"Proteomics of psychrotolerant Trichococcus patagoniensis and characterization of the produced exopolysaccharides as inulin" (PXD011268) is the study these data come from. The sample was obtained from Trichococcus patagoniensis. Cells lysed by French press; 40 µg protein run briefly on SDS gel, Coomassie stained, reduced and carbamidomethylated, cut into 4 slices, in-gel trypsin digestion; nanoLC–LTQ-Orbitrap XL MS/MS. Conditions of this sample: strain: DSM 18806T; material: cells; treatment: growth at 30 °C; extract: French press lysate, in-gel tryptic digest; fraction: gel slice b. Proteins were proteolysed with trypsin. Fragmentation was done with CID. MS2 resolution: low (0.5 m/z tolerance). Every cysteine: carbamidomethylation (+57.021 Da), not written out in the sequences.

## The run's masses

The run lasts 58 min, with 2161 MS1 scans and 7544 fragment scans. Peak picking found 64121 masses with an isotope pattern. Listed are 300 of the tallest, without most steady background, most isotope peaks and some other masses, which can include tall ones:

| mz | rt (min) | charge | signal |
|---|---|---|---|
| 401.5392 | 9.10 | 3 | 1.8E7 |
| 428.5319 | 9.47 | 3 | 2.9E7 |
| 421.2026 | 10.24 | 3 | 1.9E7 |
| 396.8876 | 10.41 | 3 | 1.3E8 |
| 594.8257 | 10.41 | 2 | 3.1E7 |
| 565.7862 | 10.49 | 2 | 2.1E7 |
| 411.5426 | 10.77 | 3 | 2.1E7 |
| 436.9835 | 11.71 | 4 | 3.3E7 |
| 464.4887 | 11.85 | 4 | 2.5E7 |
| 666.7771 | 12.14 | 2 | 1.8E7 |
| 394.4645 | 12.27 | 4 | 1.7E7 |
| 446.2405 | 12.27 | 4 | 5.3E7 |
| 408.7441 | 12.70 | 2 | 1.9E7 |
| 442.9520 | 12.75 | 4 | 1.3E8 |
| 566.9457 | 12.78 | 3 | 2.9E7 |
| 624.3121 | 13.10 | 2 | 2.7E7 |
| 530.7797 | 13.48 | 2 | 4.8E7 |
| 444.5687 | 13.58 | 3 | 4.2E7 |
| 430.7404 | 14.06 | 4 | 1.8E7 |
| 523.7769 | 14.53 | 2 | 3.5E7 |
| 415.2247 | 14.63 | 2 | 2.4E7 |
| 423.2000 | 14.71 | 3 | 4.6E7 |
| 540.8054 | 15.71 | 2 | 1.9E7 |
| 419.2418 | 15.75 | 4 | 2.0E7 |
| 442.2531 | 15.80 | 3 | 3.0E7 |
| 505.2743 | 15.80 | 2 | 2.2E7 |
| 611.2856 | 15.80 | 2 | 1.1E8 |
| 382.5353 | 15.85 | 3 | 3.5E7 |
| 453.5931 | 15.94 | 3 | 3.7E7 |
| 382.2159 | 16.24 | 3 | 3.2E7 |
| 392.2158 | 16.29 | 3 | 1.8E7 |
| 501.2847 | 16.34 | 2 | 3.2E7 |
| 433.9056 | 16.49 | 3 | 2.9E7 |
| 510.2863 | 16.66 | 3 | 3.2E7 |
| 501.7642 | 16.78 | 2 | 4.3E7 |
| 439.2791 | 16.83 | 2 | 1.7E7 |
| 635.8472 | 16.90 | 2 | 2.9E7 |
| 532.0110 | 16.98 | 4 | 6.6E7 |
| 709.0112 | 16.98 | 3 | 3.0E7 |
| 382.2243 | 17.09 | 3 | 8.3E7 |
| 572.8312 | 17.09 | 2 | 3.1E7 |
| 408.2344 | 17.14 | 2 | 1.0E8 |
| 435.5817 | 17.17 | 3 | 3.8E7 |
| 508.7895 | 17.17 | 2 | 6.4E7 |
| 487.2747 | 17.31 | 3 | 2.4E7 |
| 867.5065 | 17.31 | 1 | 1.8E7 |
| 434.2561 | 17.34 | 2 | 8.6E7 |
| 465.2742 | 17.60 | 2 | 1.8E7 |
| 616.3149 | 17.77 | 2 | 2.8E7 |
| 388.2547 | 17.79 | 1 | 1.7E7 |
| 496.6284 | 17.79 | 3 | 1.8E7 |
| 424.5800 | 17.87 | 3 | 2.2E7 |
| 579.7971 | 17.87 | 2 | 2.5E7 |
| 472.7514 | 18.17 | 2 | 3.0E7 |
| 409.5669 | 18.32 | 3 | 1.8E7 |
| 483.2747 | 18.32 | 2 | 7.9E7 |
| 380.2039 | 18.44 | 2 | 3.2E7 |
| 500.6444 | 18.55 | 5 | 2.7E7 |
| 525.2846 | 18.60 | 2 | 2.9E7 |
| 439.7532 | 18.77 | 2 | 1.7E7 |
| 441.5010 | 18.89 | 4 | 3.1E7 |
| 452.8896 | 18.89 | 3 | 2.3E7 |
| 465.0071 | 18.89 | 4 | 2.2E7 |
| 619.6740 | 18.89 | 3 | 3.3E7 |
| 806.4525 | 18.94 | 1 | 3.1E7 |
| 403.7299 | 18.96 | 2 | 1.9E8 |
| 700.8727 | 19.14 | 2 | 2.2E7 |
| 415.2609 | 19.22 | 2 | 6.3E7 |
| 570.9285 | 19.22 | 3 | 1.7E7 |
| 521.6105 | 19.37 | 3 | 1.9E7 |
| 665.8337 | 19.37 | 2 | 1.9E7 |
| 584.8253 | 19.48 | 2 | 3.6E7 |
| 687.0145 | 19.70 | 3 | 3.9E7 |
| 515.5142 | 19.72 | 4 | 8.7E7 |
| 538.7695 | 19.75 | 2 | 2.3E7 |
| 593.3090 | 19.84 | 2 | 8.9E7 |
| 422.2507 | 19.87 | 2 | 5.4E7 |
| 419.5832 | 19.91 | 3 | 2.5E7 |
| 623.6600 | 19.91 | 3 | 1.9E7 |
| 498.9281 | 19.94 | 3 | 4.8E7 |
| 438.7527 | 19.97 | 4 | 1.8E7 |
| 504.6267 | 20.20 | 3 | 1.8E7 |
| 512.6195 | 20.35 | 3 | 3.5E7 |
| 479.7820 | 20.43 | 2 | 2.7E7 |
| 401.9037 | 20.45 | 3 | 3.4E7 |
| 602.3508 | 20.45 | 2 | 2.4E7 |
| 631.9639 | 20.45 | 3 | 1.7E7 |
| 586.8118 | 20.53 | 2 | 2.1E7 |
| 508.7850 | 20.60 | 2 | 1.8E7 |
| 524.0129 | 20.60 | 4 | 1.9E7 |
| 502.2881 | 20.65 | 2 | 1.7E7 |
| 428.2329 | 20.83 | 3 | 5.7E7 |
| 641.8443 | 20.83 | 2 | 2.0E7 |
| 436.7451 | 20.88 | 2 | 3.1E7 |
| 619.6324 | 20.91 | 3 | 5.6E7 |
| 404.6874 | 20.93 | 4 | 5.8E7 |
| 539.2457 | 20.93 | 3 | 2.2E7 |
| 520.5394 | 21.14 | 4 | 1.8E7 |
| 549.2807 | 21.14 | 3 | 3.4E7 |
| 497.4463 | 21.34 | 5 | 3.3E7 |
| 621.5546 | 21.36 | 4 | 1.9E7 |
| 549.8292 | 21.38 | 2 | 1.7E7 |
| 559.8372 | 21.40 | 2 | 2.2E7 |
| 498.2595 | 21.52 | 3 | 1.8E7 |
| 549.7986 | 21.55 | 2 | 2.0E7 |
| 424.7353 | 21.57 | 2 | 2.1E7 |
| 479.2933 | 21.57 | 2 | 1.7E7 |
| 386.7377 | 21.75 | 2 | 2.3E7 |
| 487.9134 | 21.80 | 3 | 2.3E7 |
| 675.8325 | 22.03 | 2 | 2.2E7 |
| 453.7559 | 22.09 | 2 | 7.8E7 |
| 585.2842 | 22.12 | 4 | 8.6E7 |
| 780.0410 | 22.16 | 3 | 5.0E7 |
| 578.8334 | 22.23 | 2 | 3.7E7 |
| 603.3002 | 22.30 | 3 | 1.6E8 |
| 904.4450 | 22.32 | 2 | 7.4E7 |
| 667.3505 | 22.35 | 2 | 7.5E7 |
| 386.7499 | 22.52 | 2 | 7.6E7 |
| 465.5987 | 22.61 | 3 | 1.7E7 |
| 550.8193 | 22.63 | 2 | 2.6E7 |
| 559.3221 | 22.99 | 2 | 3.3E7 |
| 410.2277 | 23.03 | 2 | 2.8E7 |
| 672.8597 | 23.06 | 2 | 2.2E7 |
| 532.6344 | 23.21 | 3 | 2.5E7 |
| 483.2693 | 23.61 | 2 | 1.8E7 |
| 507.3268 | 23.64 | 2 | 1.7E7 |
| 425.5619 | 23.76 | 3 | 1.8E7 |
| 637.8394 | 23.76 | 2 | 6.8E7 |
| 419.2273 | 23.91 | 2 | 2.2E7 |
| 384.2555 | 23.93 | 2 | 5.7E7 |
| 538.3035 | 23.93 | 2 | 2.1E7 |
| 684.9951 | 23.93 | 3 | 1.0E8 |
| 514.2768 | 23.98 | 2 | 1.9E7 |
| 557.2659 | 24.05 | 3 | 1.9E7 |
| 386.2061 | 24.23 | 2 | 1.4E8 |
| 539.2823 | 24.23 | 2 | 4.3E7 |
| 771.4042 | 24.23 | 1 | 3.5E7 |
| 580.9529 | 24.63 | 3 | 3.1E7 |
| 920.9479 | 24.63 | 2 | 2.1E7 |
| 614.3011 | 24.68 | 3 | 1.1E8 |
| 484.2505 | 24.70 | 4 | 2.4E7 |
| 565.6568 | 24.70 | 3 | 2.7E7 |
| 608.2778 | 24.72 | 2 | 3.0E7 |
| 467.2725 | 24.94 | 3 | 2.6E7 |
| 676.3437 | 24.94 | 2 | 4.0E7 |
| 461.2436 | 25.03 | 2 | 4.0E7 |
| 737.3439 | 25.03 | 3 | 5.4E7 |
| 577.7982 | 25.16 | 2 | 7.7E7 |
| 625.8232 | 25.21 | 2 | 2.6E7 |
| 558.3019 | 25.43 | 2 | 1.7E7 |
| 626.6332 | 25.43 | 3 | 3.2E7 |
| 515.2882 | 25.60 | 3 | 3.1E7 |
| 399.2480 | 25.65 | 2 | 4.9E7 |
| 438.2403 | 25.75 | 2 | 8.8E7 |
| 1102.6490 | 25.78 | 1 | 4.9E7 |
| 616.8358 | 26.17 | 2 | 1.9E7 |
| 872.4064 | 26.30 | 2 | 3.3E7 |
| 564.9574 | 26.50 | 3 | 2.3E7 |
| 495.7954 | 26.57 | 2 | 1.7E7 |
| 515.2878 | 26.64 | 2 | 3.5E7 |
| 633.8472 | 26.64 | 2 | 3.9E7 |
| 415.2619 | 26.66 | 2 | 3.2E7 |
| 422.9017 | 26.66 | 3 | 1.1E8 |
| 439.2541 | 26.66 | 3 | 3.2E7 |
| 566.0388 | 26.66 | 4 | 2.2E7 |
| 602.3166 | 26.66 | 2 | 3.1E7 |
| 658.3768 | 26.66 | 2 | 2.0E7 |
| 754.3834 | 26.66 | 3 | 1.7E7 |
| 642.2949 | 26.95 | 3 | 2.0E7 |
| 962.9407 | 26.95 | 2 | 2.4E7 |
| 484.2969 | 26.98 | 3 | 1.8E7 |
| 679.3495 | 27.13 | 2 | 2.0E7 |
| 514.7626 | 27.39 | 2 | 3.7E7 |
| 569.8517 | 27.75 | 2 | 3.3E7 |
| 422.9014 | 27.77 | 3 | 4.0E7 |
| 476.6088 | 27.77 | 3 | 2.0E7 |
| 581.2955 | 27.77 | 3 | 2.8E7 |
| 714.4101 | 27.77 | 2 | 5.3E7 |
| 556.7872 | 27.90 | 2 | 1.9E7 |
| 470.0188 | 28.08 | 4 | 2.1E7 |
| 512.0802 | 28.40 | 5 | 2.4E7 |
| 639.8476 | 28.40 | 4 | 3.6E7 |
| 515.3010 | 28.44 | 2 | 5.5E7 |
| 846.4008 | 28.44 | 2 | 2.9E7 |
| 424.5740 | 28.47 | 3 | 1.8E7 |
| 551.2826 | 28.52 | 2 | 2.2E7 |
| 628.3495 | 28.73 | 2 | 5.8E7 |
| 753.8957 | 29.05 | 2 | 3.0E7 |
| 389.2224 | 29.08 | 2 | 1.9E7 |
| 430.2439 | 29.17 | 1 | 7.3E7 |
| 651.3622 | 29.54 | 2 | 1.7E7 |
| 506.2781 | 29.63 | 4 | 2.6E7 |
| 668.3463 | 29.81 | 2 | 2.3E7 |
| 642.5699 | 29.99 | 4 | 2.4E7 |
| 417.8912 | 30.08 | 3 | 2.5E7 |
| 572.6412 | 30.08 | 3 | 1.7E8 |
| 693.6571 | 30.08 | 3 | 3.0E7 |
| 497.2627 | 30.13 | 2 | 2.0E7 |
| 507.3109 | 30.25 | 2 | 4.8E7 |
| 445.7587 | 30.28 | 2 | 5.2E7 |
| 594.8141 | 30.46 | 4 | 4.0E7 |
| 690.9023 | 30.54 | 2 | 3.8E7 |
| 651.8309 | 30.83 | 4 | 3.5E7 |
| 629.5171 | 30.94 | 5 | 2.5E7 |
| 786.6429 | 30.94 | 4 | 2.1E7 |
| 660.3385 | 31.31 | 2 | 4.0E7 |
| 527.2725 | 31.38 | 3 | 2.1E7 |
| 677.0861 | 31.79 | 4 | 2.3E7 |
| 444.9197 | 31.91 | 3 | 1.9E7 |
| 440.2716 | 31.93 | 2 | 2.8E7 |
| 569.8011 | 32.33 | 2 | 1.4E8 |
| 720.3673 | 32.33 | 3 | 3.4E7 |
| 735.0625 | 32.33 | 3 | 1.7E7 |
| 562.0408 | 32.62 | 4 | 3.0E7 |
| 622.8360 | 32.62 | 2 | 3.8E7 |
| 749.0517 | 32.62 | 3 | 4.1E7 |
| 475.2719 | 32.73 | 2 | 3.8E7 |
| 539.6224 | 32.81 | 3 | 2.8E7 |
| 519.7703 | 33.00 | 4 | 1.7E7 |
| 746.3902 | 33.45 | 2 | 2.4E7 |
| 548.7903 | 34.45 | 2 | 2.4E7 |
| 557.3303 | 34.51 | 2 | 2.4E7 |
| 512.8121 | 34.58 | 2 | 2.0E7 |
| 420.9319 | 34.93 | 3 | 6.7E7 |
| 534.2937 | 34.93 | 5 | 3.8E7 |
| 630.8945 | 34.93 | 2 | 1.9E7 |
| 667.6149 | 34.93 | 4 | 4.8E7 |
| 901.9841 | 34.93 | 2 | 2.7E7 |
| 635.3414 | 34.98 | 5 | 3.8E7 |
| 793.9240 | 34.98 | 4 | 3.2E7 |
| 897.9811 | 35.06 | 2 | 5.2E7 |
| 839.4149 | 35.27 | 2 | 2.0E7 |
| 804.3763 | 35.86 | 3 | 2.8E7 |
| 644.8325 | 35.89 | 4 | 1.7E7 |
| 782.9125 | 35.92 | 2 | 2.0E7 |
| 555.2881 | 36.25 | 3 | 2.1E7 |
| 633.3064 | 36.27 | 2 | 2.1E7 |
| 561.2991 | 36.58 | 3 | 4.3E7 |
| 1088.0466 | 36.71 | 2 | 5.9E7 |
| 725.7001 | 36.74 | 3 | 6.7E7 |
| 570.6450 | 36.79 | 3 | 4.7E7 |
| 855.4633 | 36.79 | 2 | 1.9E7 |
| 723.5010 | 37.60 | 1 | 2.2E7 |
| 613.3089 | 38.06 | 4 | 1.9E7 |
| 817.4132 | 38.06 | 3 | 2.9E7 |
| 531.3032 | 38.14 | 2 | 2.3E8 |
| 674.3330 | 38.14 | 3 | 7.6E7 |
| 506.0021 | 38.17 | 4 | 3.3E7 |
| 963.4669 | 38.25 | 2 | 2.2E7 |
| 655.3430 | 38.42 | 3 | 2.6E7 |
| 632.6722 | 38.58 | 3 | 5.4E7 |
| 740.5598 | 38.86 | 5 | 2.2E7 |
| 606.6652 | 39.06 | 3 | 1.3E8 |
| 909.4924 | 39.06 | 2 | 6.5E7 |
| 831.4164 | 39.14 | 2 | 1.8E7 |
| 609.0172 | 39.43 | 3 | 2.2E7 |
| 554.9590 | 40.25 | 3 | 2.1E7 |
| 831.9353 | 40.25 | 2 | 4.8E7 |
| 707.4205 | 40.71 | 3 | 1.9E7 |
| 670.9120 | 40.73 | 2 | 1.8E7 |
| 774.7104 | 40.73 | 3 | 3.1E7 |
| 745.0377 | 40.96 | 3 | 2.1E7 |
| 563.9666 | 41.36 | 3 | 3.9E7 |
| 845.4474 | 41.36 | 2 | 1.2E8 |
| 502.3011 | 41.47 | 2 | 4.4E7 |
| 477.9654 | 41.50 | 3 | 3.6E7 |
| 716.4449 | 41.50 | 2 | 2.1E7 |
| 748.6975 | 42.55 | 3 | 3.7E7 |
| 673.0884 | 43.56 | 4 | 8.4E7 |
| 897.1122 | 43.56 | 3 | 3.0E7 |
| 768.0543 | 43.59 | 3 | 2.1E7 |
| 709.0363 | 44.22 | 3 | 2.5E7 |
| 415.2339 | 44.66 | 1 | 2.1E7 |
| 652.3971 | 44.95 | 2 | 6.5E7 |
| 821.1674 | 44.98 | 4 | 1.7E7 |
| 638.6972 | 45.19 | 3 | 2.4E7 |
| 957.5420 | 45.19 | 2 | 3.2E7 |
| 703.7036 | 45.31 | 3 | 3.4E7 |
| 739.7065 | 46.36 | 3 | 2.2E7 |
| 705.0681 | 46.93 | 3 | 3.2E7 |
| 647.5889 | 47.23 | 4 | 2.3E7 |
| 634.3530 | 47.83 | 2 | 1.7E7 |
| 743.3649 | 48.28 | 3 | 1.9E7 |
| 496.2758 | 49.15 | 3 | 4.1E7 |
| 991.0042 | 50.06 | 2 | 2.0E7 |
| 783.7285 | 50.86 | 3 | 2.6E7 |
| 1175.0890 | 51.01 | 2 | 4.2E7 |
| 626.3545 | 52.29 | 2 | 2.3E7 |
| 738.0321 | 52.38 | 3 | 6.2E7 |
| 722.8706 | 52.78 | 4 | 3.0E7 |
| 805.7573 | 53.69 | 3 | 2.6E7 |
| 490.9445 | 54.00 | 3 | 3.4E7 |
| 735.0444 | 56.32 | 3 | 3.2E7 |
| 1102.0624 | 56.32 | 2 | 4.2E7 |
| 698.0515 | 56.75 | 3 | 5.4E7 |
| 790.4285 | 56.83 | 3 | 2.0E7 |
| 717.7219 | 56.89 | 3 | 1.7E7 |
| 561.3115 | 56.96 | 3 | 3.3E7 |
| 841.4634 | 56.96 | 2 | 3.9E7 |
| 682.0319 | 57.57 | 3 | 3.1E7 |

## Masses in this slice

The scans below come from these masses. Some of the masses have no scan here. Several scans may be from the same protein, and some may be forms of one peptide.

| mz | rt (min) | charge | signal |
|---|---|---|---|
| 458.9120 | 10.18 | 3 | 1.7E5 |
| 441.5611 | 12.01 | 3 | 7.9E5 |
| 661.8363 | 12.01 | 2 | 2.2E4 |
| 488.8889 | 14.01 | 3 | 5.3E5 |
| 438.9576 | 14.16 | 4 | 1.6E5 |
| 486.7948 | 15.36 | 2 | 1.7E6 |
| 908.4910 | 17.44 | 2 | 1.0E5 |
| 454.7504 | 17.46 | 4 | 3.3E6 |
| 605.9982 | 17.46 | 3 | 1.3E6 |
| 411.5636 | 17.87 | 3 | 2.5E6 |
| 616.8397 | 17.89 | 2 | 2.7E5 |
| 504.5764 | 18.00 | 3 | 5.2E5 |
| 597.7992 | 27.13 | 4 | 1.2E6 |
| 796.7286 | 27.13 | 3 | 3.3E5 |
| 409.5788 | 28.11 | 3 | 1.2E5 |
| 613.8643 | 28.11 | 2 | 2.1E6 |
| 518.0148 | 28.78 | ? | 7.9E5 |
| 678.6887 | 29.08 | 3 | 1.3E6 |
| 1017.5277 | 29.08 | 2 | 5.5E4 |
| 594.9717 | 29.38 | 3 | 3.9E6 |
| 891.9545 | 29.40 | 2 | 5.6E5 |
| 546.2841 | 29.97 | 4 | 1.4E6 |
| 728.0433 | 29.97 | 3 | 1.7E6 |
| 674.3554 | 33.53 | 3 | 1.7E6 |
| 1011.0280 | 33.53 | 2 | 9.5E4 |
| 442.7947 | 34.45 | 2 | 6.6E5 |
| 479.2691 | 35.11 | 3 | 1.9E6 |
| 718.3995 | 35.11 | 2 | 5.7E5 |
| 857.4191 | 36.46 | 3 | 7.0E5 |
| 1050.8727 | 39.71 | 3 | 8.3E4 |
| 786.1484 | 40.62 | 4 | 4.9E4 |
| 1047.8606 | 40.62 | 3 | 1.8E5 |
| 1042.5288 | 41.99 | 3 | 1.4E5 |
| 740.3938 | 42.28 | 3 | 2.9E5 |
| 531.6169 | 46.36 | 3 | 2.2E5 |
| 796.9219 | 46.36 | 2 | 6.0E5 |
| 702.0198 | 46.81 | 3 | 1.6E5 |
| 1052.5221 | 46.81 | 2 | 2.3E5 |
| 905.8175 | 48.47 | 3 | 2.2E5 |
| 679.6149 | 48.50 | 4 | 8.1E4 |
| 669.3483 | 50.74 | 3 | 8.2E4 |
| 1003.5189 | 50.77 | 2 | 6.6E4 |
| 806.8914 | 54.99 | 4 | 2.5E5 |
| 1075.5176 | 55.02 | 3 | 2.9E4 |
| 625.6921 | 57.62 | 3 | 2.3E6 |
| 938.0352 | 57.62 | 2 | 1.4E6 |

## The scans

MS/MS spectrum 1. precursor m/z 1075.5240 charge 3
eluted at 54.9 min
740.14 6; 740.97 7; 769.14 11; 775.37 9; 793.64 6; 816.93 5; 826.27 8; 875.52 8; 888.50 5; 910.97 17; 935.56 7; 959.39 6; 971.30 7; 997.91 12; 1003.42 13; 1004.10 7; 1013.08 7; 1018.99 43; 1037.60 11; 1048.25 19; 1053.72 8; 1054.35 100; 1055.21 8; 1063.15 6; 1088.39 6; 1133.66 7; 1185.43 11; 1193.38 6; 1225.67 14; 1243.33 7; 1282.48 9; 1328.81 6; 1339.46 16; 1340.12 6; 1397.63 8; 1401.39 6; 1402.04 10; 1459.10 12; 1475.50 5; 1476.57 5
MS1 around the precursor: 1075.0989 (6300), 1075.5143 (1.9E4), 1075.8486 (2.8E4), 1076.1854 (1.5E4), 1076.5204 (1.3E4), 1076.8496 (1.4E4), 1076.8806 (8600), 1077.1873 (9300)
Peptide candidates:
1) IGHDM[Oxidation]GIDM[Oxidation]VHELGIVANAMEAIIDDKER (98%)
Matched peaks: 775.37 is y6 | 888.50 is y7 | 1088.39 is y9 | 1185.43 is y21++ | 1243.33 is y22++ | 1402.04 is y25++ | 1459.10 is y26++ | 1018.99 is y27+++ | 740.97 is b13++ | 769.14 is b14++ | 826.27 is b15++ | 875.52 is b16++ | 910.97 is b17++ | 1003.42 is b19++ | 1133.66 is b21++ | 1225.67 is b23++ | 1282.48 is b24++ | 1397.63 is b26++ | 1054.35 is y19-NH3++ | 816.93 is b15-H2O++ | 1339.46 is b25++ or a12

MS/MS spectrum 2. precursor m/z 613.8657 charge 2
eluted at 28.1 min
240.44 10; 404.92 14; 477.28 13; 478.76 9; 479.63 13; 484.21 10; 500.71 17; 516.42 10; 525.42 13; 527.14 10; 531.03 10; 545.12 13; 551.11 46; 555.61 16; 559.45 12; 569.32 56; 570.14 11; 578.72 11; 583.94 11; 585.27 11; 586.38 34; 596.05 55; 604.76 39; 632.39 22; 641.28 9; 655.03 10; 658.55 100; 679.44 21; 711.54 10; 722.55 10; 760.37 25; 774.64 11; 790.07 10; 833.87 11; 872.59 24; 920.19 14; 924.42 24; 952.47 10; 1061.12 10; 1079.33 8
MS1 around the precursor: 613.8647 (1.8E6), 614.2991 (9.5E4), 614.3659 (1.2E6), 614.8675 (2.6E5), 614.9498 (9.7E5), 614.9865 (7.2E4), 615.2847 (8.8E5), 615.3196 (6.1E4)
Peptide candidates:
1) ILQTILQNGAR (95%)
Matched peaks: 545.12 is y5 | 658.55 is y6 | 872.59 is y8 | 500.71 is y9++ | 569.32 is b5 | 924.42 is b8 | 641.28 is y6-NH3 | 604.76 is precursor-H2O++ | 570.14 is b5 isotope

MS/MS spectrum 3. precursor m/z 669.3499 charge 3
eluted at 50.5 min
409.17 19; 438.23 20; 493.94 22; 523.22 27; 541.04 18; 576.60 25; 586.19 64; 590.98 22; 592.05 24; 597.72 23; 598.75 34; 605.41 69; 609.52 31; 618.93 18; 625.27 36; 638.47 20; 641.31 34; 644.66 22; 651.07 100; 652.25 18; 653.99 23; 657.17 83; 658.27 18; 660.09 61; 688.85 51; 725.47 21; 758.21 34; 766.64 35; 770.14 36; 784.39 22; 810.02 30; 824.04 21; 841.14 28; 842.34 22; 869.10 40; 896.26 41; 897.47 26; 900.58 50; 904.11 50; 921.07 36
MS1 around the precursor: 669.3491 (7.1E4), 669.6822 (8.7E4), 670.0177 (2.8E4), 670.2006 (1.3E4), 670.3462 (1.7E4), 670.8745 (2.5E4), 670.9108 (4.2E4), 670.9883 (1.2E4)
Peptide candidates:
1) DVTGTVNSLPLIASSIMCK (90%)
Matched peaks: 438.23 is y3 | 638.47 is y5 | 725.47 is y6 | 641.31 is b13++

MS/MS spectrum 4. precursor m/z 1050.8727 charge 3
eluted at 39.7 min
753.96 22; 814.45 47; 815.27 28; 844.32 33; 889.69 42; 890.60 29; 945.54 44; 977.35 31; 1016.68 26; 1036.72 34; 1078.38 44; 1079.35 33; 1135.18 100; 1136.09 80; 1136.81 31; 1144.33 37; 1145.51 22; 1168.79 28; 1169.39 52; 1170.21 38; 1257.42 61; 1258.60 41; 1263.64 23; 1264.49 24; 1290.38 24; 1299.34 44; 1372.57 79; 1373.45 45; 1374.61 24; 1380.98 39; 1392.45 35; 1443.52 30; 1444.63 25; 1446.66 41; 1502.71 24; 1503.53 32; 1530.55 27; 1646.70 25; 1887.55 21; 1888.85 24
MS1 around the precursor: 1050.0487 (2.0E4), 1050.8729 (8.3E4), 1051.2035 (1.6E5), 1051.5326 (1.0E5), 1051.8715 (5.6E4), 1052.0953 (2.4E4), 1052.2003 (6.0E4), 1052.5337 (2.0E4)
Peptide candidates:
1) TVIRNPYTAQIDASDLEKGTYPYYMLK (99%)
Matched peaks: 814.45 is y6 | 977.35 is y7 | 1078.38 is y8 | 1135.18 is y9 | 1263.64 is y10 | 1392.45 is y11 | 889.69 is y15++ | 844.32 is b7 | 945.54 is b8 | 1144.33 is b10 | 1257.42 is b11 | 1372.57 is b12 | 1443.52 is b13 | 1530.55 is b14 | 1036.72 is b19++ | 1169.39 is b21++ | 1299.34 is b23++ | 1380.98 is b24++ | 1446.66 is b25++ | 1502.71 is b26++ | 1290.38 is b23-H2O++ or b23-NH3++ | 815.27 is y6 isotope | 1079.35 is y8 isotope | 1136.09 is y9 isotope | 1145.51 is b10 isotope | 1258.60 is b11 isotope | 1373.45 is b12 isotope | 1444.63 is b13 isotope

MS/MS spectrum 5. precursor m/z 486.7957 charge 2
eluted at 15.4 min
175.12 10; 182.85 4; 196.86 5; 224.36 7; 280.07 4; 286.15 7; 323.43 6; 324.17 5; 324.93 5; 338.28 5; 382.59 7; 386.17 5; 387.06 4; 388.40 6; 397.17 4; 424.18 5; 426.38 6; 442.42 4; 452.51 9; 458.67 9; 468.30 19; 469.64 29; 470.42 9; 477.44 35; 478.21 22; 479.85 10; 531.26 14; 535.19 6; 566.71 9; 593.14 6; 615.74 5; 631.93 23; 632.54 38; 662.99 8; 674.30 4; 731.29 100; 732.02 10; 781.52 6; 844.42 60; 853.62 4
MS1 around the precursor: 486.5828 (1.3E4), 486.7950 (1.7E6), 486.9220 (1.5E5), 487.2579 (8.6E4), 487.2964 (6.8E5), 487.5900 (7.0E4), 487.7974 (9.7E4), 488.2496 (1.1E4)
Peptide candidates:
1) KLVTENLR (99%)
Matched peaks: 175.12 is y1 | 531.26 is y4 | 632.54 is y5 | 731.29 is y6 | 844.42 is y7 | 442.42 is b4 | 324.17 is b3-NH3 | 424.18 is b4-H2O | 781.52 is b7-NH3 | 477.44 is precursor-H2O++

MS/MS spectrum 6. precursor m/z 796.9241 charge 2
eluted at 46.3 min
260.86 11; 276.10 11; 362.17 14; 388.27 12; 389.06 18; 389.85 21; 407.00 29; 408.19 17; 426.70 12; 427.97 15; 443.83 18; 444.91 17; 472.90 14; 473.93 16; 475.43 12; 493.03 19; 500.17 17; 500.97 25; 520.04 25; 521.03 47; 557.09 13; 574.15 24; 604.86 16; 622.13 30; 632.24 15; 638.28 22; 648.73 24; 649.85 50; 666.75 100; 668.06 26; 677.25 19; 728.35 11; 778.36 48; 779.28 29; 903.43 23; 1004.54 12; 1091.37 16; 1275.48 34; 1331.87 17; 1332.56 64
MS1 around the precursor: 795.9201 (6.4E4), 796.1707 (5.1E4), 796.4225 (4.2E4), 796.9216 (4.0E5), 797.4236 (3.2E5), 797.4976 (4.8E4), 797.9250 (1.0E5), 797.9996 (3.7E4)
Peptide candidates:
1) FIGPSSTIIDLMGNK (99%)
Matched peaks: 677.25 is y6 | 903.43 is y8 | 1004.54 is y9 | 1091.37 is y10 | 1275.48 is y12 | 638.28 is y12++ | 1332.56 is y13 | 666.75 is y13++

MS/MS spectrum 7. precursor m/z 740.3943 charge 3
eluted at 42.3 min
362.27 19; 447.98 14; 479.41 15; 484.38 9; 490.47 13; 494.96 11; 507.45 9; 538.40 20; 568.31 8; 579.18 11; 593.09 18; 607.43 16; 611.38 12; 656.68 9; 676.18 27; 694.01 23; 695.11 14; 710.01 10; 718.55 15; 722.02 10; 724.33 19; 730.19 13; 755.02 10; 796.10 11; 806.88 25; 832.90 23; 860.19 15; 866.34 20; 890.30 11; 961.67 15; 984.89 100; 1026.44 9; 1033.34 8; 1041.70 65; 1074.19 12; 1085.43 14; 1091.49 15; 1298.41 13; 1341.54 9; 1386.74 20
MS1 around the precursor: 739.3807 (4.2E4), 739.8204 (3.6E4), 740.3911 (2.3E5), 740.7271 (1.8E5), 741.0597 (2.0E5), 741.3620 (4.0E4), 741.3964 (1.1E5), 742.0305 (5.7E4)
Peptide candidates:
1) HIEVQILGDSFGNVVHLGER (90%)
Matched peaks: 611.38 is y5 | 1386.74 is y13 | 694.01 is y13++ | 806.88 is y15++ | 984.89 is y18++ | 1041.70 is y19++ | 479.41 is b4 | 607.43 is b5 | 362.27 is b3-H2O | 796.10 is b15-H2O++

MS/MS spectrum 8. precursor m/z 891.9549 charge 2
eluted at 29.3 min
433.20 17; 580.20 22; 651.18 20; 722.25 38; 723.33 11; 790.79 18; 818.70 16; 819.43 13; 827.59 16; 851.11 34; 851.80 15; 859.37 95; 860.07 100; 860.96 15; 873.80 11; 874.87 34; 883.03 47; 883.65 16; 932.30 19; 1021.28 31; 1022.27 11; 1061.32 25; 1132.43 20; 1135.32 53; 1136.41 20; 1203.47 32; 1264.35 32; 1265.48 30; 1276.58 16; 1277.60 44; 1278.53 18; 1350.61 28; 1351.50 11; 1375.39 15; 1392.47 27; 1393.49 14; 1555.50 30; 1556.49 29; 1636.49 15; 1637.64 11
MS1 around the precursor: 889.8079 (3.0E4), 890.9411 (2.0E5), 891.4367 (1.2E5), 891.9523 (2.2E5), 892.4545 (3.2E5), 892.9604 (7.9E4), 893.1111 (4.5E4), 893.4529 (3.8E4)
Peptide candidates:
1) KVYQENGLEAAFSQAK (99%)
Matched peaks: 433.20 is y4 | 580.20 is y5 | 651.18 is y6 | 722.25 is y7 | 851.11 is y8 | 1021.28 is y10 | 1135.32 is y11 | 1264.35 is y12 | 1392.47 is y13 | 1555.50 is y14 | 827.59 is y15++ | 932.30 is b8 | 1061.32 is b9 | 1132.43 is b10 | 1203.47 is b11 | 1350.61 is b12 | 1636.49 is b15 | 1375.39 is y13-NH3 | 818.70 is b15++ or y15-H2O++ | 883.03 is precursor-H2O++ | 883.65 is precursor-NH3++ | 723.33 is y7 isotope | 1022.27 is y10 isotope | 1136.41 is y11 isotope | 1265.48 is y12 isotope | 1351.50 is b12 isotope | 1393.49 is y13 isotope | 1556.49 is y14 isotope | 1637.64 is b15 isotope

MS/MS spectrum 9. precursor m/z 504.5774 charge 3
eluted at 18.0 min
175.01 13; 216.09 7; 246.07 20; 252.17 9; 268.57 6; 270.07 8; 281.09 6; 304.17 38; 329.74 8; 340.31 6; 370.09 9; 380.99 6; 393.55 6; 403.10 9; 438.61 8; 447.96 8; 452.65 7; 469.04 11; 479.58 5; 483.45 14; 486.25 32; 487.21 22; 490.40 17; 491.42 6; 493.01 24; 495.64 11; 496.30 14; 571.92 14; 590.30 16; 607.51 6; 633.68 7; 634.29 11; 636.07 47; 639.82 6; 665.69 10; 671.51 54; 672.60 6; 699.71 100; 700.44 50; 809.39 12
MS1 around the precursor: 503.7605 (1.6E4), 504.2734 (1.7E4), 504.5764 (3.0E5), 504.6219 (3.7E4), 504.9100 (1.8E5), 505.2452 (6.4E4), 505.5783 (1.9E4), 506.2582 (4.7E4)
Peptide candidates:
1) IGAGAFM[Oxidation]KTEEDAR (99%)
Matched peaks: 175.01 is y1 | 246.07 is y2 | 571.92 is y9++ | 607.51 is y10++ | 636.07 is y11++ | 671.51 is y12++ | 447.96 is y12+++ | 699.71 is y13++ | 370.09 is b5 | 633.68 is b12++ | 281.09 is b4-H2O | 438.61 is b9-NH3++ or b9-H2O++

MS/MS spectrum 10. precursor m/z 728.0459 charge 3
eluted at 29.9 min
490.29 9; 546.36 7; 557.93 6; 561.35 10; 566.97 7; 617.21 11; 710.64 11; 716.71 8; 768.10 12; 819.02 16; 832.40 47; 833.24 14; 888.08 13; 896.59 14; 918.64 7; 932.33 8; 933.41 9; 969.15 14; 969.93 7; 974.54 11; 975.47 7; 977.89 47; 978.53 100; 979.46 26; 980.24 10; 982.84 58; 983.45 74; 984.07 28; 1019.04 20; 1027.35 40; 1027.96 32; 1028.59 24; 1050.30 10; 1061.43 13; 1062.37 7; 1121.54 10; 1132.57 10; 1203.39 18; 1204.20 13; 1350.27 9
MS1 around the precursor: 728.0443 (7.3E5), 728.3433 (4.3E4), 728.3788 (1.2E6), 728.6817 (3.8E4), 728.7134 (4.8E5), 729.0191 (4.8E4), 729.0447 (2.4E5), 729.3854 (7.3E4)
Compared with scan 8, this peptide measures about 399.22 Da heavier. Recurring here: scan 8's b8, b9, b10 and b11. Moved by the same mass, divided by the ion's charge: scan 8's y4 to 832.40 (y8 here), y5 to 979.46 (y9 here), y7 to 1121.54 (y11 here), y15++ to 1027.35 (y19++ here).
Peptide candidates:
1) KVYQENGLEAAFSQAKAEAK (99%)
Matched peaks: 546.36 is y5 | 617.21 is y6 | 832.40 is y8 | 979.46 is y9 | 490.29 is y9++ | 1121.54 is y11 | 561.35 is y11++ | 768.10 is y15++ | 896.59 is y17++ | 977.89 is y18++ | 1027.35 is y19++ | 932.33 is b8 | 1061.43 is b9 | 1132.57 is b10 | 566.97 is b10++ | 1203.39 is b11 | 819.02 is b15++ | 918.64 is b17++ | 983.45 is b18++ | 557.93 is b10-H2O++ | 833.24 is y8 isotope | 1062.37 is b9 isotope | 1204.20 is b11 isotope

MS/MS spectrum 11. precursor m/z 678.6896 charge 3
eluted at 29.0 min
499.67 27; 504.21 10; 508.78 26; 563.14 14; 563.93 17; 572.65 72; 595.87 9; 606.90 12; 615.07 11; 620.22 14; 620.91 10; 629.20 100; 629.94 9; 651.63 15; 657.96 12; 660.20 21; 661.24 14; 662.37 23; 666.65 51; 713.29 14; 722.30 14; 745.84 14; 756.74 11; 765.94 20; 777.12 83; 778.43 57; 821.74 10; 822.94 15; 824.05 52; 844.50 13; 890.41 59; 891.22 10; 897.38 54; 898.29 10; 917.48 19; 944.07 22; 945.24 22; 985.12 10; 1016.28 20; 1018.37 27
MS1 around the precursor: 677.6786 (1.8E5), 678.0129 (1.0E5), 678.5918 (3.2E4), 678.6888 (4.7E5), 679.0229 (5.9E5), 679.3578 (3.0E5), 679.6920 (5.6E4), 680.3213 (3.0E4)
Peptide candidates:
1) TVIRNPYTAQIDASDLEK (99%)
Matched peaks: 504.21 is y4 | 777.12 is y7 | 890.41 is y8 | 1018.37 is y9 | 595.87 is y11++ | 917.48 is y16++ | 844.50 is b7 | 1016.28 is b9 | 508.78 is b9++ | 572.65 is b10++ | 629.20 is b11++ | 722.30 is b13++ | 765.94 is b14++ | 891.22 is y8 isotope

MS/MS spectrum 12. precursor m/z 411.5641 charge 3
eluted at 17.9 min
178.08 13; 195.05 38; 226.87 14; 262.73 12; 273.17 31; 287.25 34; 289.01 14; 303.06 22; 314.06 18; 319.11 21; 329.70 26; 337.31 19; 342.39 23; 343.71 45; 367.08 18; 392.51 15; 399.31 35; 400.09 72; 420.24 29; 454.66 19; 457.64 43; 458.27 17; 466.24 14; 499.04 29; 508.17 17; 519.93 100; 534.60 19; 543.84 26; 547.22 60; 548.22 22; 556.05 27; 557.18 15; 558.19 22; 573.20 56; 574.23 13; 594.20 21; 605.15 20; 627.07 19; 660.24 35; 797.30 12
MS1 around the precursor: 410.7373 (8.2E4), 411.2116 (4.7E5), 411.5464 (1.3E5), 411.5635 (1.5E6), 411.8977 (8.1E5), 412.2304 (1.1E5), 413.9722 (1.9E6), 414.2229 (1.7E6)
Peptide candidates:
1) GHIQHLLDTAK (99%)
Matched peaks: 319.11 is y3 | 547.22 is y5 | 660.24 is y6 | 797.30 is y7 | 399.31 is y7++ | 519.93 is y9++ | 195.05 is b2 | 573.20 is b5 | 287.25 is b5++ | 343.71 is b6++ | 400.09 is b7++ | 457.64 is b8++ | 508.17 is b9++ | 543.84 is b10++ | 548.22 is y5 isotope | 574.23 is b5 isotope

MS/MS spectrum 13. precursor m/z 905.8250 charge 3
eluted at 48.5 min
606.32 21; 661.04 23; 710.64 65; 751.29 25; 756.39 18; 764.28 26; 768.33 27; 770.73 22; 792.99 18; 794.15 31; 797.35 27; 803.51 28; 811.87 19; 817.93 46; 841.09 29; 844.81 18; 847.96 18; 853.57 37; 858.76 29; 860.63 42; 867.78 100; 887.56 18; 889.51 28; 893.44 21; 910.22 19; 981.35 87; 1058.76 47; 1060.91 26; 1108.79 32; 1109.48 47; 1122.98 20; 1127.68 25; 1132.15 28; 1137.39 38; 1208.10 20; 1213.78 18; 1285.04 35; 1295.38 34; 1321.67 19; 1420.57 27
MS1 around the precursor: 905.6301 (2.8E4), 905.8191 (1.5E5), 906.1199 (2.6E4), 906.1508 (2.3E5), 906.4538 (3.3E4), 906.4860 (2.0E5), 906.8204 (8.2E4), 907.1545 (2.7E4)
Peptide candidates:
1) ALSIVKGSYAFALVDAQAPDVFYAAK (90%)
Matched peaks: 910.22 is y8 | 981.35 is y9 | 1109.48 is y10 | 1295.38 is y12 | 756.39 is b8 | 1137.39 is b11 | 1321.67 is b13 | 661.04 is b13++ | 1420.57 is b14 | 710.64 is b14++ | 768.33 is b15++ | 867.78 is b17++ | 1058.76 is b21++ | 1285.04 is b25++ | 858.76 is b17-H2O++

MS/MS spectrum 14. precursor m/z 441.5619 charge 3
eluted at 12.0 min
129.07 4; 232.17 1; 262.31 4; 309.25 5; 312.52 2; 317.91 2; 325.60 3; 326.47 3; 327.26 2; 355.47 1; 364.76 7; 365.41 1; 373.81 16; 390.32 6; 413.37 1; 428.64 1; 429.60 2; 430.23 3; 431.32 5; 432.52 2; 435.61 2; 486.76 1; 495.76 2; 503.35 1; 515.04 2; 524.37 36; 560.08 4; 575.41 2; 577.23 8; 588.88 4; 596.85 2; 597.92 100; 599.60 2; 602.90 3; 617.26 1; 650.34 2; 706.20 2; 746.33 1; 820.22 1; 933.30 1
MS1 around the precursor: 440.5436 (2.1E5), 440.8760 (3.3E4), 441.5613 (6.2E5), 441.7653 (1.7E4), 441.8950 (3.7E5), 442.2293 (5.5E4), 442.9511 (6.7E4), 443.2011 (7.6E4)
Peptide candidates:
1) KFGEDENLKSR (99%)
Matched peaks: 262.31 is y2 | 390.32 is y3 | 309.25 is y5++ | 373.81 is y6++ | 431.32 is y7++ | 495.76 is y8++ | 524.37 is y9++ | 597.92 is y10++ | 577.23 is b5 | 364.76 is y6-H2O++ | 588.88 is y10-H2O++

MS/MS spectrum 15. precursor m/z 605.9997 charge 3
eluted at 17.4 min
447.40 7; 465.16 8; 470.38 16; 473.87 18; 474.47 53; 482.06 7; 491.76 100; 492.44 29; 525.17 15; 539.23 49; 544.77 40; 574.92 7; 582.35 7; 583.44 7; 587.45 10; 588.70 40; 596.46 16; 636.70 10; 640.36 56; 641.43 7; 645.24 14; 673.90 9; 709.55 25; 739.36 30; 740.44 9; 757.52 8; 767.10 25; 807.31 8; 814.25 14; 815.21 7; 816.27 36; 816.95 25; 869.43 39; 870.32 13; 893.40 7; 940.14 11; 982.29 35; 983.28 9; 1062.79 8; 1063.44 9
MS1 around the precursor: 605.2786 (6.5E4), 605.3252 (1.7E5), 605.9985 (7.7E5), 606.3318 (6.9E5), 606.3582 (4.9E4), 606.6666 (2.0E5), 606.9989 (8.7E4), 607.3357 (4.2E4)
Peptide candidates:
1) AIVDKQVDAHVGIGHTR (99%)
Matched peaks: 640.36 is y6 | 739.36 is y7 | 474.47 is y9++ | 645.24 is y12++ | 709.55 is y13++ | 767.10 is y14++ | 816.27 is y15++ | 544.77 is y15+++ | 582.35 is y16+++ | 869.43 is b8 | 539.23 is b10++ | 588.70 is b11++ | 673.90 is b13++ | 641.43 is y6 isotope | 740.44 is y7 isotope | 870.32 is b8 isotope

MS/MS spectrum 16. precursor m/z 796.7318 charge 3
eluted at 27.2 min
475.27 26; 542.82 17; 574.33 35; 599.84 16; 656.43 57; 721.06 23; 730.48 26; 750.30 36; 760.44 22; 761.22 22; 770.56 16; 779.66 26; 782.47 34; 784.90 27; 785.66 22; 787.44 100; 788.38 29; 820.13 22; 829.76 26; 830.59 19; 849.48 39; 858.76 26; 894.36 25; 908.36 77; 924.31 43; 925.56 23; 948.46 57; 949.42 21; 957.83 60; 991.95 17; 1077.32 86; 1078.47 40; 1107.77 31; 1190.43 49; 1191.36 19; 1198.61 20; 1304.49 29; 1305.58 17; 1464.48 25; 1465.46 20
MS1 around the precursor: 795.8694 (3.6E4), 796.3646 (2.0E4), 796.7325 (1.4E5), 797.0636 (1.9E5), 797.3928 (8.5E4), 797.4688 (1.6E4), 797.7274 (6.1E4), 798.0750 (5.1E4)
Peptide candidates:
1) TFTREDVVEINCHGGVVSVNR (99%)
Matched peaks: 475.27 is y4 | 574.33 is y5 | 730.48 is y7 | 787.44 is y8 | 924.31 is y9 | 542.82 is y10++ | 1198.61 is y11 | 599.84 is y11++ | 656.43 is y12++ | 721.06 is y13++ | 770.56 is y14++ | 820.13 is y15++ | 750.30 is b6 | 849.48 is b7 | 948.46 is b8 | 1077.32 is b9 | 1190.43 is b10 | 1304.49 is b11 | 1464.48 is b12 | 829.76 is b14++ | 858.76 is b15++ | 908.36 is b16++ | 957.83 is b17++ | 1107.77 is b20++ | 991.95 is b18-H2O++ | 788.38 is y8 isotope | 949.42 is b8 isotope | 1078.47 is b9 isotope | 1191.36 is b10 isotope | 1305.58 is b11 isotope | 1465.46 is b12 isotope

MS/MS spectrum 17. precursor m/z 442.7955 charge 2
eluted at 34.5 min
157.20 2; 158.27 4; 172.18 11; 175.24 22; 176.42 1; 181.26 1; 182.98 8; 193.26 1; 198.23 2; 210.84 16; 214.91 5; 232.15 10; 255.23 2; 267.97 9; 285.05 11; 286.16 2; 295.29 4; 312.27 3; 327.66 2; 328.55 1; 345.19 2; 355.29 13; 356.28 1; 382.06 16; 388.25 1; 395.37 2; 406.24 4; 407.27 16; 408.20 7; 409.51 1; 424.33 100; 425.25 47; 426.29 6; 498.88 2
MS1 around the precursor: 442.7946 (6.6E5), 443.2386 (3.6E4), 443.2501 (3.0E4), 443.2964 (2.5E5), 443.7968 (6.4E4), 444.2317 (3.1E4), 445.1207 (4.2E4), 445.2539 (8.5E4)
Peptide candidates: no confident match

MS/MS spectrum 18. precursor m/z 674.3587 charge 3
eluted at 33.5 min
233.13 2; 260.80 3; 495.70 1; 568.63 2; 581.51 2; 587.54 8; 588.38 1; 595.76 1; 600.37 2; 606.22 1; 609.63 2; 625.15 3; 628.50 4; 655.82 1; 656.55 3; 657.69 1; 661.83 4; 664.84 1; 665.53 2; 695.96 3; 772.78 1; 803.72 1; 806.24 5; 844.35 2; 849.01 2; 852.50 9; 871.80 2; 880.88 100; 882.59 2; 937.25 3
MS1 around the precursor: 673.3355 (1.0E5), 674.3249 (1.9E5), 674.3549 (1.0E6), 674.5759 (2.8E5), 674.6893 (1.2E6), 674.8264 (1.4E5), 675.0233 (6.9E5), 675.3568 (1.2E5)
Peptide candidates:
1) FIGPSSTIIDLM[Oxidation]GNKANAR (90%)
Matched peaks: 852.50 is y16++ | 880.88 is y17++ | 587.54 is y17+++ | 233.13 is a2

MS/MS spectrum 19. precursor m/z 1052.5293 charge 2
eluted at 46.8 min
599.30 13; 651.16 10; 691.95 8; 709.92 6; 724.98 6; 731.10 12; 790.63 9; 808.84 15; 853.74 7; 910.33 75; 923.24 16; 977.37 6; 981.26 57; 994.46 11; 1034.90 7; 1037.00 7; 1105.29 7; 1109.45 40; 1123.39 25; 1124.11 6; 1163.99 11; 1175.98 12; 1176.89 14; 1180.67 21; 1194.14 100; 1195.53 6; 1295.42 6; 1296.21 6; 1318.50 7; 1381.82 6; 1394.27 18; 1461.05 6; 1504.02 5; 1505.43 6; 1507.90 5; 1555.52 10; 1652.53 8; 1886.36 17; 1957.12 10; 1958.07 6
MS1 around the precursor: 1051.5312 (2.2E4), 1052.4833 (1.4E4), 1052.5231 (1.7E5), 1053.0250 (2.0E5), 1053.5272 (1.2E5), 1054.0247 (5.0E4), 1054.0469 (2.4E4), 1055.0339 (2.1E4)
Relative to scan 13, this peptide measures about 611.41 Da lighter. The peaks in common include that scan's y8, y9, y10 and y12.
Peptide candidates:
1) GSYAFALVDAQAPDVFYAAK (99%)
Matched peaks: 599.30 is y5 | 910.33 is y8 | 981.26 is y9 | 1109.45 is y10 | 1180.67 is y11 | 1295.42 is y12 | 1394.27 is y13 | 1123.39 is b11 | 1194.14 is b12 | 1505.43 is b15 | 1652.53 is b16 | 977.37 is b10-H2O | 1105.29 is b11-H2O

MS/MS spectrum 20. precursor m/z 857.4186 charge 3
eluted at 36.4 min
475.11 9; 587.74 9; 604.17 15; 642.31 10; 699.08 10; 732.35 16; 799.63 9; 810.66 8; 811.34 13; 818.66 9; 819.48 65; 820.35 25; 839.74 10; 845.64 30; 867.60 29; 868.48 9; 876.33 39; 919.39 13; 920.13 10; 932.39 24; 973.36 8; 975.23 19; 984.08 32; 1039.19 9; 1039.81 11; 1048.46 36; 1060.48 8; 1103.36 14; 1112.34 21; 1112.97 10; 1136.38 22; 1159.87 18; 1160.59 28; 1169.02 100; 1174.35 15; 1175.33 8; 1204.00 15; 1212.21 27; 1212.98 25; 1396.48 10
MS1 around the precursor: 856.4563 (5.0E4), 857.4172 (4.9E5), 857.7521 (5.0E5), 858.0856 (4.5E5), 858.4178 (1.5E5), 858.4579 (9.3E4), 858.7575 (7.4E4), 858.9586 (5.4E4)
Peptide candidates:
1) GVDDNKDQTYFLNQLSQEQLSK (99%)
Matched peaks: 475.11 is y4 | 604.17 is y5 | 732.35 is y6 | 819.48 is y7 | 932.39 is y8 | 1060.48 is y9 | 1174.35 is y10 | 587.74 is y10++ | 973.36 is b9 | 1136.38 is b10 | 642.31 is b11++ | 1396.48 is b12 | 699.08 is b12++ | 876.33 is b15++ | 920.13 is b16++ | 984.08 is b17++ | 1048.46 is b18++ | 1112.34 is b19++ | 1169.02 is b20++ | 810.66 is b14-H2O++ | 867.60 is b15-H2O++ | 1103.36 is b19-H2O++ | 799.63 is y13++ or y20-H2O+++ | 820.35 is y7 isotope | 1175.33 is y10 isotope

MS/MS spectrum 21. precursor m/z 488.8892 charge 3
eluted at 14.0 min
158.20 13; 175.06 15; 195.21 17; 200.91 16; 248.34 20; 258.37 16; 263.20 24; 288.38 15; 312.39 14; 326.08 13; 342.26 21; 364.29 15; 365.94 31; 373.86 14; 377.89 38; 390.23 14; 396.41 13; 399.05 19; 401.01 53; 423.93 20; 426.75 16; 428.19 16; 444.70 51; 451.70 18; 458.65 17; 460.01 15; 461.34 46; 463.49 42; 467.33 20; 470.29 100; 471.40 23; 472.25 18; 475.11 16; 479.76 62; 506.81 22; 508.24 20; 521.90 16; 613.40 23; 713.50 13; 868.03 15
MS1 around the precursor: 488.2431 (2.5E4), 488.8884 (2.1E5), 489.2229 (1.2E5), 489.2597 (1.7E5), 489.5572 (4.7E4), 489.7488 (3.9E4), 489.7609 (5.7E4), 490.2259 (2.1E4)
Peptide candidates: no peptide assigned

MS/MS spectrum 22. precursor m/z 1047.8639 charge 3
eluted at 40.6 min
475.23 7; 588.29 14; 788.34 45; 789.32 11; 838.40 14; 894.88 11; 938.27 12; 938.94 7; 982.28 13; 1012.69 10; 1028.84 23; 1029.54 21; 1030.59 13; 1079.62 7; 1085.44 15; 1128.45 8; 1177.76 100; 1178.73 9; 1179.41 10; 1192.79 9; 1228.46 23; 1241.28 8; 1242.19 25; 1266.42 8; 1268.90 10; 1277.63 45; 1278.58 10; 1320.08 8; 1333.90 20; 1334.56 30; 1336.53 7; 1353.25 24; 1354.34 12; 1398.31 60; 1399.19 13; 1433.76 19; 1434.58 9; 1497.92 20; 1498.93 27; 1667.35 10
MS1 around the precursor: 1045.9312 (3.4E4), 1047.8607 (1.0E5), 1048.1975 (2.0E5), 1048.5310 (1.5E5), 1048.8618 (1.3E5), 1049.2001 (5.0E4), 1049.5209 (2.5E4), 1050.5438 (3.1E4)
Peptide candidates:
1) KTM[Oxidation]IAAGVPVTPGSEGYISSYEEAVLQAEK (99%)
Matched peaks: 475.23 is y4 | 588.29 is y5 | 1179.41 is y10 | 1266.42 is y11 | 1028.84 is y19++ | 1079.62 is y20++ | 1177.76 is y22++ | 788.34 is b8 | 1085.44 is b11 | 838.40 is b17++ | 894.88 is b18++ | 938.27 is b19++ | 982.28 is b20++ | 1128.45 is b22++ | 1192.79 is b23++ | 1228.46 is b24++ | 1277.63 is b25++ | 1334.56 is b26++ | 1398.31 is b27++ | 1433.76 is b28++ | 1336.53 is y12-NH3 | 1268.90 is b25-H2O++ or b25-NH3++ | 789.32 is b8 isotope

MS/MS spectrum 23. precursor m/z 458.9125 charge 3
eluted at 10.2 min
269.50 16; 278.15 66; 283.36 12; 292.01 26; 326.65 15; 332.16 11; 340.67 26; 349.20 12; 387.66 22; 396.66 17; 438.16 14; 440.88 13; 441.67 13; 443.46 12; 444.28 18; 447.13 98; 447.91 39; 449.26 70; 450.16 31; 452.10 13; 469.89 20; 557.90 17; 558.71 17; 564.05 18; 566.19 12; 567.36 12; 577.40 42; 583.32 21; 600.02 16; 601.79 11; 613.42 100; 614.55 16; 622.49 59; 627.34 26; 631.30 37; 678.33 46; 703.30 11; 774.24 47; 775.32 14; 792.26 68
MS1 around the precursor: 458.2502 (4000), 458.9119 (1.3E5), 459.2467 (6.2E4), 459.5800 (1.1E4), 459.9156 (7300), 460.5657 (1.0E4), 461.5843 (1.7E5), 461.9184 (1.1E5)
Peptide candidates:
1) IKNNINTEEATK (99%)
Matched peaks: 577.40 is y5 | 678.33 is y6 | 792.26 is y7 | 396.66 is y7++ | 631.30 is y11++ | 583.32 is b5 | 349.20 is b6++ | 566.19 is b5-NH3

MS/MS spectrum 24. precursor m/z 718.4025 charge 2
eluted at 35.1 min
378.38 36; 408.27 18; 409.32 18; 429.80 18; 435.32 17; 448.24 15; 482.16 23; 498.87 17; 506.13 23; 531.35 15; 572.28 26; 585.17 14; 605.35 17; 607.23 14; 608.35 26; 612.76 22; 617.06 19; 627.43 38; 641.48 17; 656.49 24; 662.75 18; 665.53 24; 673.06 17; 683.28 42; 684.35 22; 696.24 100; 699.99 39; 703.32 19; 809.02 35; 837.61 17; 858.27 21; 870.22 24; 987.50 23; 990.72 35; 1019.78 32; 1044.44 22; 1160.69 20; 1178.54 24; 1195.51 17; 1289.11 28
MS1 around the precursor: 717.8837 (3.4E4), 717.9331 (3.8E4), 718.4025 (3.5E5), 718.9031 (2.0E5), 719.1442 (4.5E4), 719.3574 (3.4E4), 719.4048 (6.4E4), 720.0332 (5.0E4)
Peptide candidates:
1) GNVQEVLLHGLEK (90%)
Matched peaks: 696.24 is y6 | 627.43 is b6 | 990.72 is b9 | 1160.69 is b11

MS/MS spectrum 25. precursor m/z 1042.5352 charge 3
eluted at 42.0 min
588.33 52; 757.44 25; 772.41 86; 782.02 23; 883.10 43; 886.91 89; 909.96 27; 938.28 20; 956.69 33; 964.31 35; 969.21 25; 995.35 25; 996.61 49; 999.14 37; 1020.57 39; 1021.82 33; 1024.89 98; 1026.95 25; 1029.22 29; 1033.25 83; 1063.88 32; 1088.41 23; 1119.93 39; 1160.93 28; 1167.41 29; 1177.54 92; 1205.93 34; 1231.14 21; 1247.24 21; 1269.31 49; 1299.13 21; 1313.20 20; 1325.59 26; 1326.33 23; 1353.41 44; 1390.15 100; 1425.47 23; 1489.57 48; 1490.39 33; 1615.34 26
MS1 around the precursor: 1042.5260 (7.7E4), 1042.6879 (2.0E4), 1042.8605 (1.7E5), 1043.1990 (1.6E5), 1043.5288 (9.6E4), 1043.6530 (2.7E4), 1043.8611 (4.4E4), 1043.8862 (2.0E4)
Relative to scan 22, this peptide measures about 15.99 Da lighter. Recurring here: scan 22's y5, y19++ and y22++. Moved by the same mass, divided by the ion's charge: scan 22's b8 to 772.41, b18++ to 886.91, b26++ to 1326.33, b27++ to 1390.15, b28++ to 1425.47.
Peptide candidates:
1) KTMIAAGVPVTPGSEGYISSYEEAVLQAEK (90%)
Matched peaks: 588.33 is y5 | 1353.41 is y12 | 1029.22 is y19++ | 1177.54 is y22++ | 772.41 is b8 | 886.91 is b18++ | 1119.93 is b22++ | 1326.33 is b26++ | 1390.15 is b27++ | 1425.47 is b28++

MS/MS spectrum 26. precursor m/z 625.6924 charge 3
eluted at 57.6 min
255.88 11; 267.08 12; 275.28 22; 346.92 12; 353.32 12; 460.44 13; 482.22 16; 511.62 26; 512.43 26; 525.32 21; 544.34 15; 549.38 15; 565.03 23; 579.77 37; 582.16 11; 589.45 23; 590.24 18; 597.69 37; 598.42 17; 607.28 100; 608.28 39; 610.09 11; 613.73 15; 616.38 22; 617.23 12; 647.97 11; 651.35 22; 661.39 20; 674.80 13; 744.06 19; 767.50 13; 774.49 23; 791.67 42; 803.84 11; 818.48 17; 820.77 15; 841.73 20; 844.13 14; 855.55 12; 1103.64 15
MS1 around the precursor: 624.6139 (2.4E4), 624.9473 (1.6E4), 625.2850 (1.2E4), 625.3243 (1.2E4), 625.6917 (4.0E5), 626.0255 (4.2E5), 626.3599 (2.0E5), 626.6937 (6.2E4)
Peptide candidates:
1) AYTAQIAVLAVLSDALGAK (90%)
Matched peaks: 275.28 is y3 | 661.39 is y7 | 774.49 is y8 | 818.48 is b8 | 651.35 is b13++ | 820.77 is b17-H2O++ or y17++

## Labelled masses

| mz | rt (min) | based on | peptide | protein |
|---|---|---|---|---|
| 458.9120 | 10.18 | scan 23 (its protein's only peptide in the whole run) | IKNNINTEEATK | Restriction endonuclease type I HsdR N-terminal domain-containing protein (A0A2T5IMY4) (rests on one peptide) |
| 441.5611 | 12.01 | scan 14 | KFGEDENLKSR | LysM repeat protein (A0A2T5ILI9) |
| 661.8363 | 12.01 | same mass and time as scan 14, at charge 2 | KFGEDENLKSR | LysM repeat protein (A0A2T5ILI9) |
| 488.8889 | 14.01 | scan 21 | no label | - |
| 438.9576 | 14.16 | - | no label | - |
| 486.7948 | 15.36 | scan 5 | KLVTENLR | Pyrimidine-nucleoside phosphorylase (A0A2T5IMU0) |
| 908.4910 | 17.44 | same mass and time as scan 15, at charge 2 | AIVDKQVDAHVGIGHTR | glmS |
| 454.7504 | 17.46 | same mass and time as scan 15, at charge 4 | AIVDKQVDAHVGIGHTR | glmS |
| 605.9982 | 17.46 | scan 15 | AIVDKQVDAHVGIGHTR | glmS |
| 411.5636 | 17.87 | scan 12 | GHIQHLLDTAK | mnmE |
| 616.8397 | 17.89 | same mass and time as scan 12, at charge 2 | GHIQHLLDTAK | mnmE |
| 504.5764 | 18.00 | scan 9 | IGAGAFM[Oxidation]KTEEDAR | Pyrimidine-nucleoside phosphorylase (A0A2T5IMU0) |
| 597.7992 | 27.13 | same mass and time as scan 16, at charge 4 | TFTREDVVEINCHGGVVSVNR | mnmE |
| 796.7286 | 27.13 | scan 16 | TFTREDVVEINCHGGVVSVNR | mnmE |
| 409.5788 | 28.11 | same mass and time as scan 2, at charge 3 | ILQTILQNGAR | mnmE |
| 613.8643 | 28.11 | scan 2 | ILQTILQNGAR | mnmE |
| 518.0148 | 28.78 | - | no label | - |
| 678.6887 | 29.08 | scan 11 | TVIRNPYTAQIDASDLEK | glmS |
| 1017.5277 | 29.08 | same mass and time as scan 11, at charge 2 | TVIRNPYTAQIDASDLEK | glmS |
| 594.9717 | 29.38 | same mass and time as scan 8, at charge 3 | KVYQENGLEAAFSQAK | Biotin carboxylase (A0A2T5IKF4) |
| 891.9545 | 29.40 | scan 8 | KVYQENGLEAAFSQAK | Biotin carboxylase (A0A2T5IKF4) |
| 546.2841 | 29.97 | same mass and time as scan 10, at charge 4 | KVYQENGLEAAFSQAKAEAK | Biotin carboxylase (A0A2T5IKF4) |
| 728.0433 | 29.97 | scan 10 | KVYQENGLEAAFSQAKAEAK | Biotin carboxylase (A0A2T5IKF4) |
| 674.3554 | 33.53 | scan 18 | FIGPSSTIIDLM[Oxidation]GNKANAR | Biotin carboxylase (A0A2T5IKF4) |
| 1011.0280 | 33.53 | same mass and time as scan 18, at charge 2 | FIGPSSTIIDLM[Oxidation]GNKANAR | Biotin carboxylase (A0A2T5IKF4) |
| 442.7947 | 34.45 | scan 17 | no label | - |
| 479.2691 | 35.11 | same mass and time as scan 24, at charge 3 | GNVQEVLLHGLEK | glmS |
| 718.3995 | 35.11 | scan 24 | GNVQEVLLHGLEK | glmS |
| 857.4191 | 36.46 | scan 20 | GVDDNKDQTYFLNQLSQEQLSK | mnmA |
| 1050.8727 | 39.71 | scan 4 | TVIRNPYTAQIDASDLEKGTYPYYMLK | glmS |
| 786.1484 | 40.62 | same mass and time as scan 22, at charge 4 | KTM[Oxidation]IAAGVPVTPGSEGYISSYEEAVLQAEK | Biotin carboxylase (A0A2T5IKF4) |
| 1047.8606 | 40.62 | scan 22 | KTM[Oxidation]IAAGVPVTPGSEGYISSYEEAVLQAEK | Biotin carboxylase (A0A2T5IKF4) |
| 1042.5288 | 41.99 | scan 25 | KTMIAAGVPVTPGSEGYISSYEEAVLQAEK | Biotin carboxylase (A0A2T5IKF4) |
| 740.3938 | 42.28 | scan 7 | HIEVQILGDSFGNVVHLGER | Biotin carboxylase (A0A2T5IKF4) |
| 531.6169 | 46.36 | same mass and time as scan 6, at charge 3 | FIGPSSTIIDLMGNK | Biotin carboxylase (A0A2T5IKF4) |
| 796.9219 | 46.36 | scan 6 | FIGPSSTIIDLMGNK | Biotin carboxylase (A0A2T5IKF4) |
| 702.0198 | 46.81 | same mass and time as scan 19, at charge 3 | GSYAFALVDAQAPDVFYAAK | glmS |
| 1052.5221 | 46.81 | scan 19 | GSYAFALVDAQAPDVFYAAK | glmS |
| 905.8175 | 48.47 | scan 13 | ALSIVKGSYAFALVDAQAPDVFYAAK | glmS |
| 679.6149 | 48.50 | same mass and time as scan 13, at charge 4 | ALSIVKGSYAFALVDAQAPDVFYAAK | glmS |
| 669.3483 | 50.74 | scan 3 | DVTGTVNSLPLIASSIMCK | Pyrimidine-nucleoside phosphorylase (A0A2T5IMU0) |
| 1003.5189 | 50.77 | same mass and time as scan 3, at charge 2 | DVTGTVNSLPLIASSIMCK | Pyrimidine-nucleoside phosphorylase (A0A2T5IMU0) |
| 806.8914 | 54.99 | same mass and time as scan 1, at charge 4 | IGHDM[Oxidation]GIDM[Oxidation]VHELGIVANAMEAIIDDKER | glmS |
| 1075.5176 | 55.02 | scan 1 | IGHDM[Oxidation]GIDM[Oxidation]VHELGIVANAMEAIIDDKER | glmS |
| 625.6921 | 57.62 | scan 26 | AYTAQIAVLAVLSDALGAK | glmS |
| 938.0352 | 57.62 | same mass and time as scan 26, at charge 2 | AYTAQIAVLAVLSDALGAK | glmS |

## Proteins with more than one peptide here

- Scans 1, 4, 11, 13, 15, 19, 24 and 26: 8 peptides of Glutamine--fructose-6-phosphate aminotransferase [isomerizing] (glmS, A0A2T5INW7). These scans cover residues 11-23, 57-73, 150-175, 230-256 and 403-450 of its 602 residues.
- Scans 2, 12 and 16: 3 peptides of tRNA modification GTPase MnmE (mnmE, A0A2T5IIH8). These scans cover residues 81-112 and 207-217 of its 463 residues.
- Scans 3, 5 and 9: 3 peptides of Pyrimidine-nucleoside phosphorylase (C8U37_10519, A0A2T5IMU0). These scans cover residues 169-187, 202-215 and 294-301 of its 433 residues.
- Scans 6, 7, 8, 10, 18, 22 and 25: 6 peptides of Biotin carboxylase (C8U37_10971, A0A2T5IKF4). These scans cover residues 102-150, 170-189 and 208-227 of its 458 residues.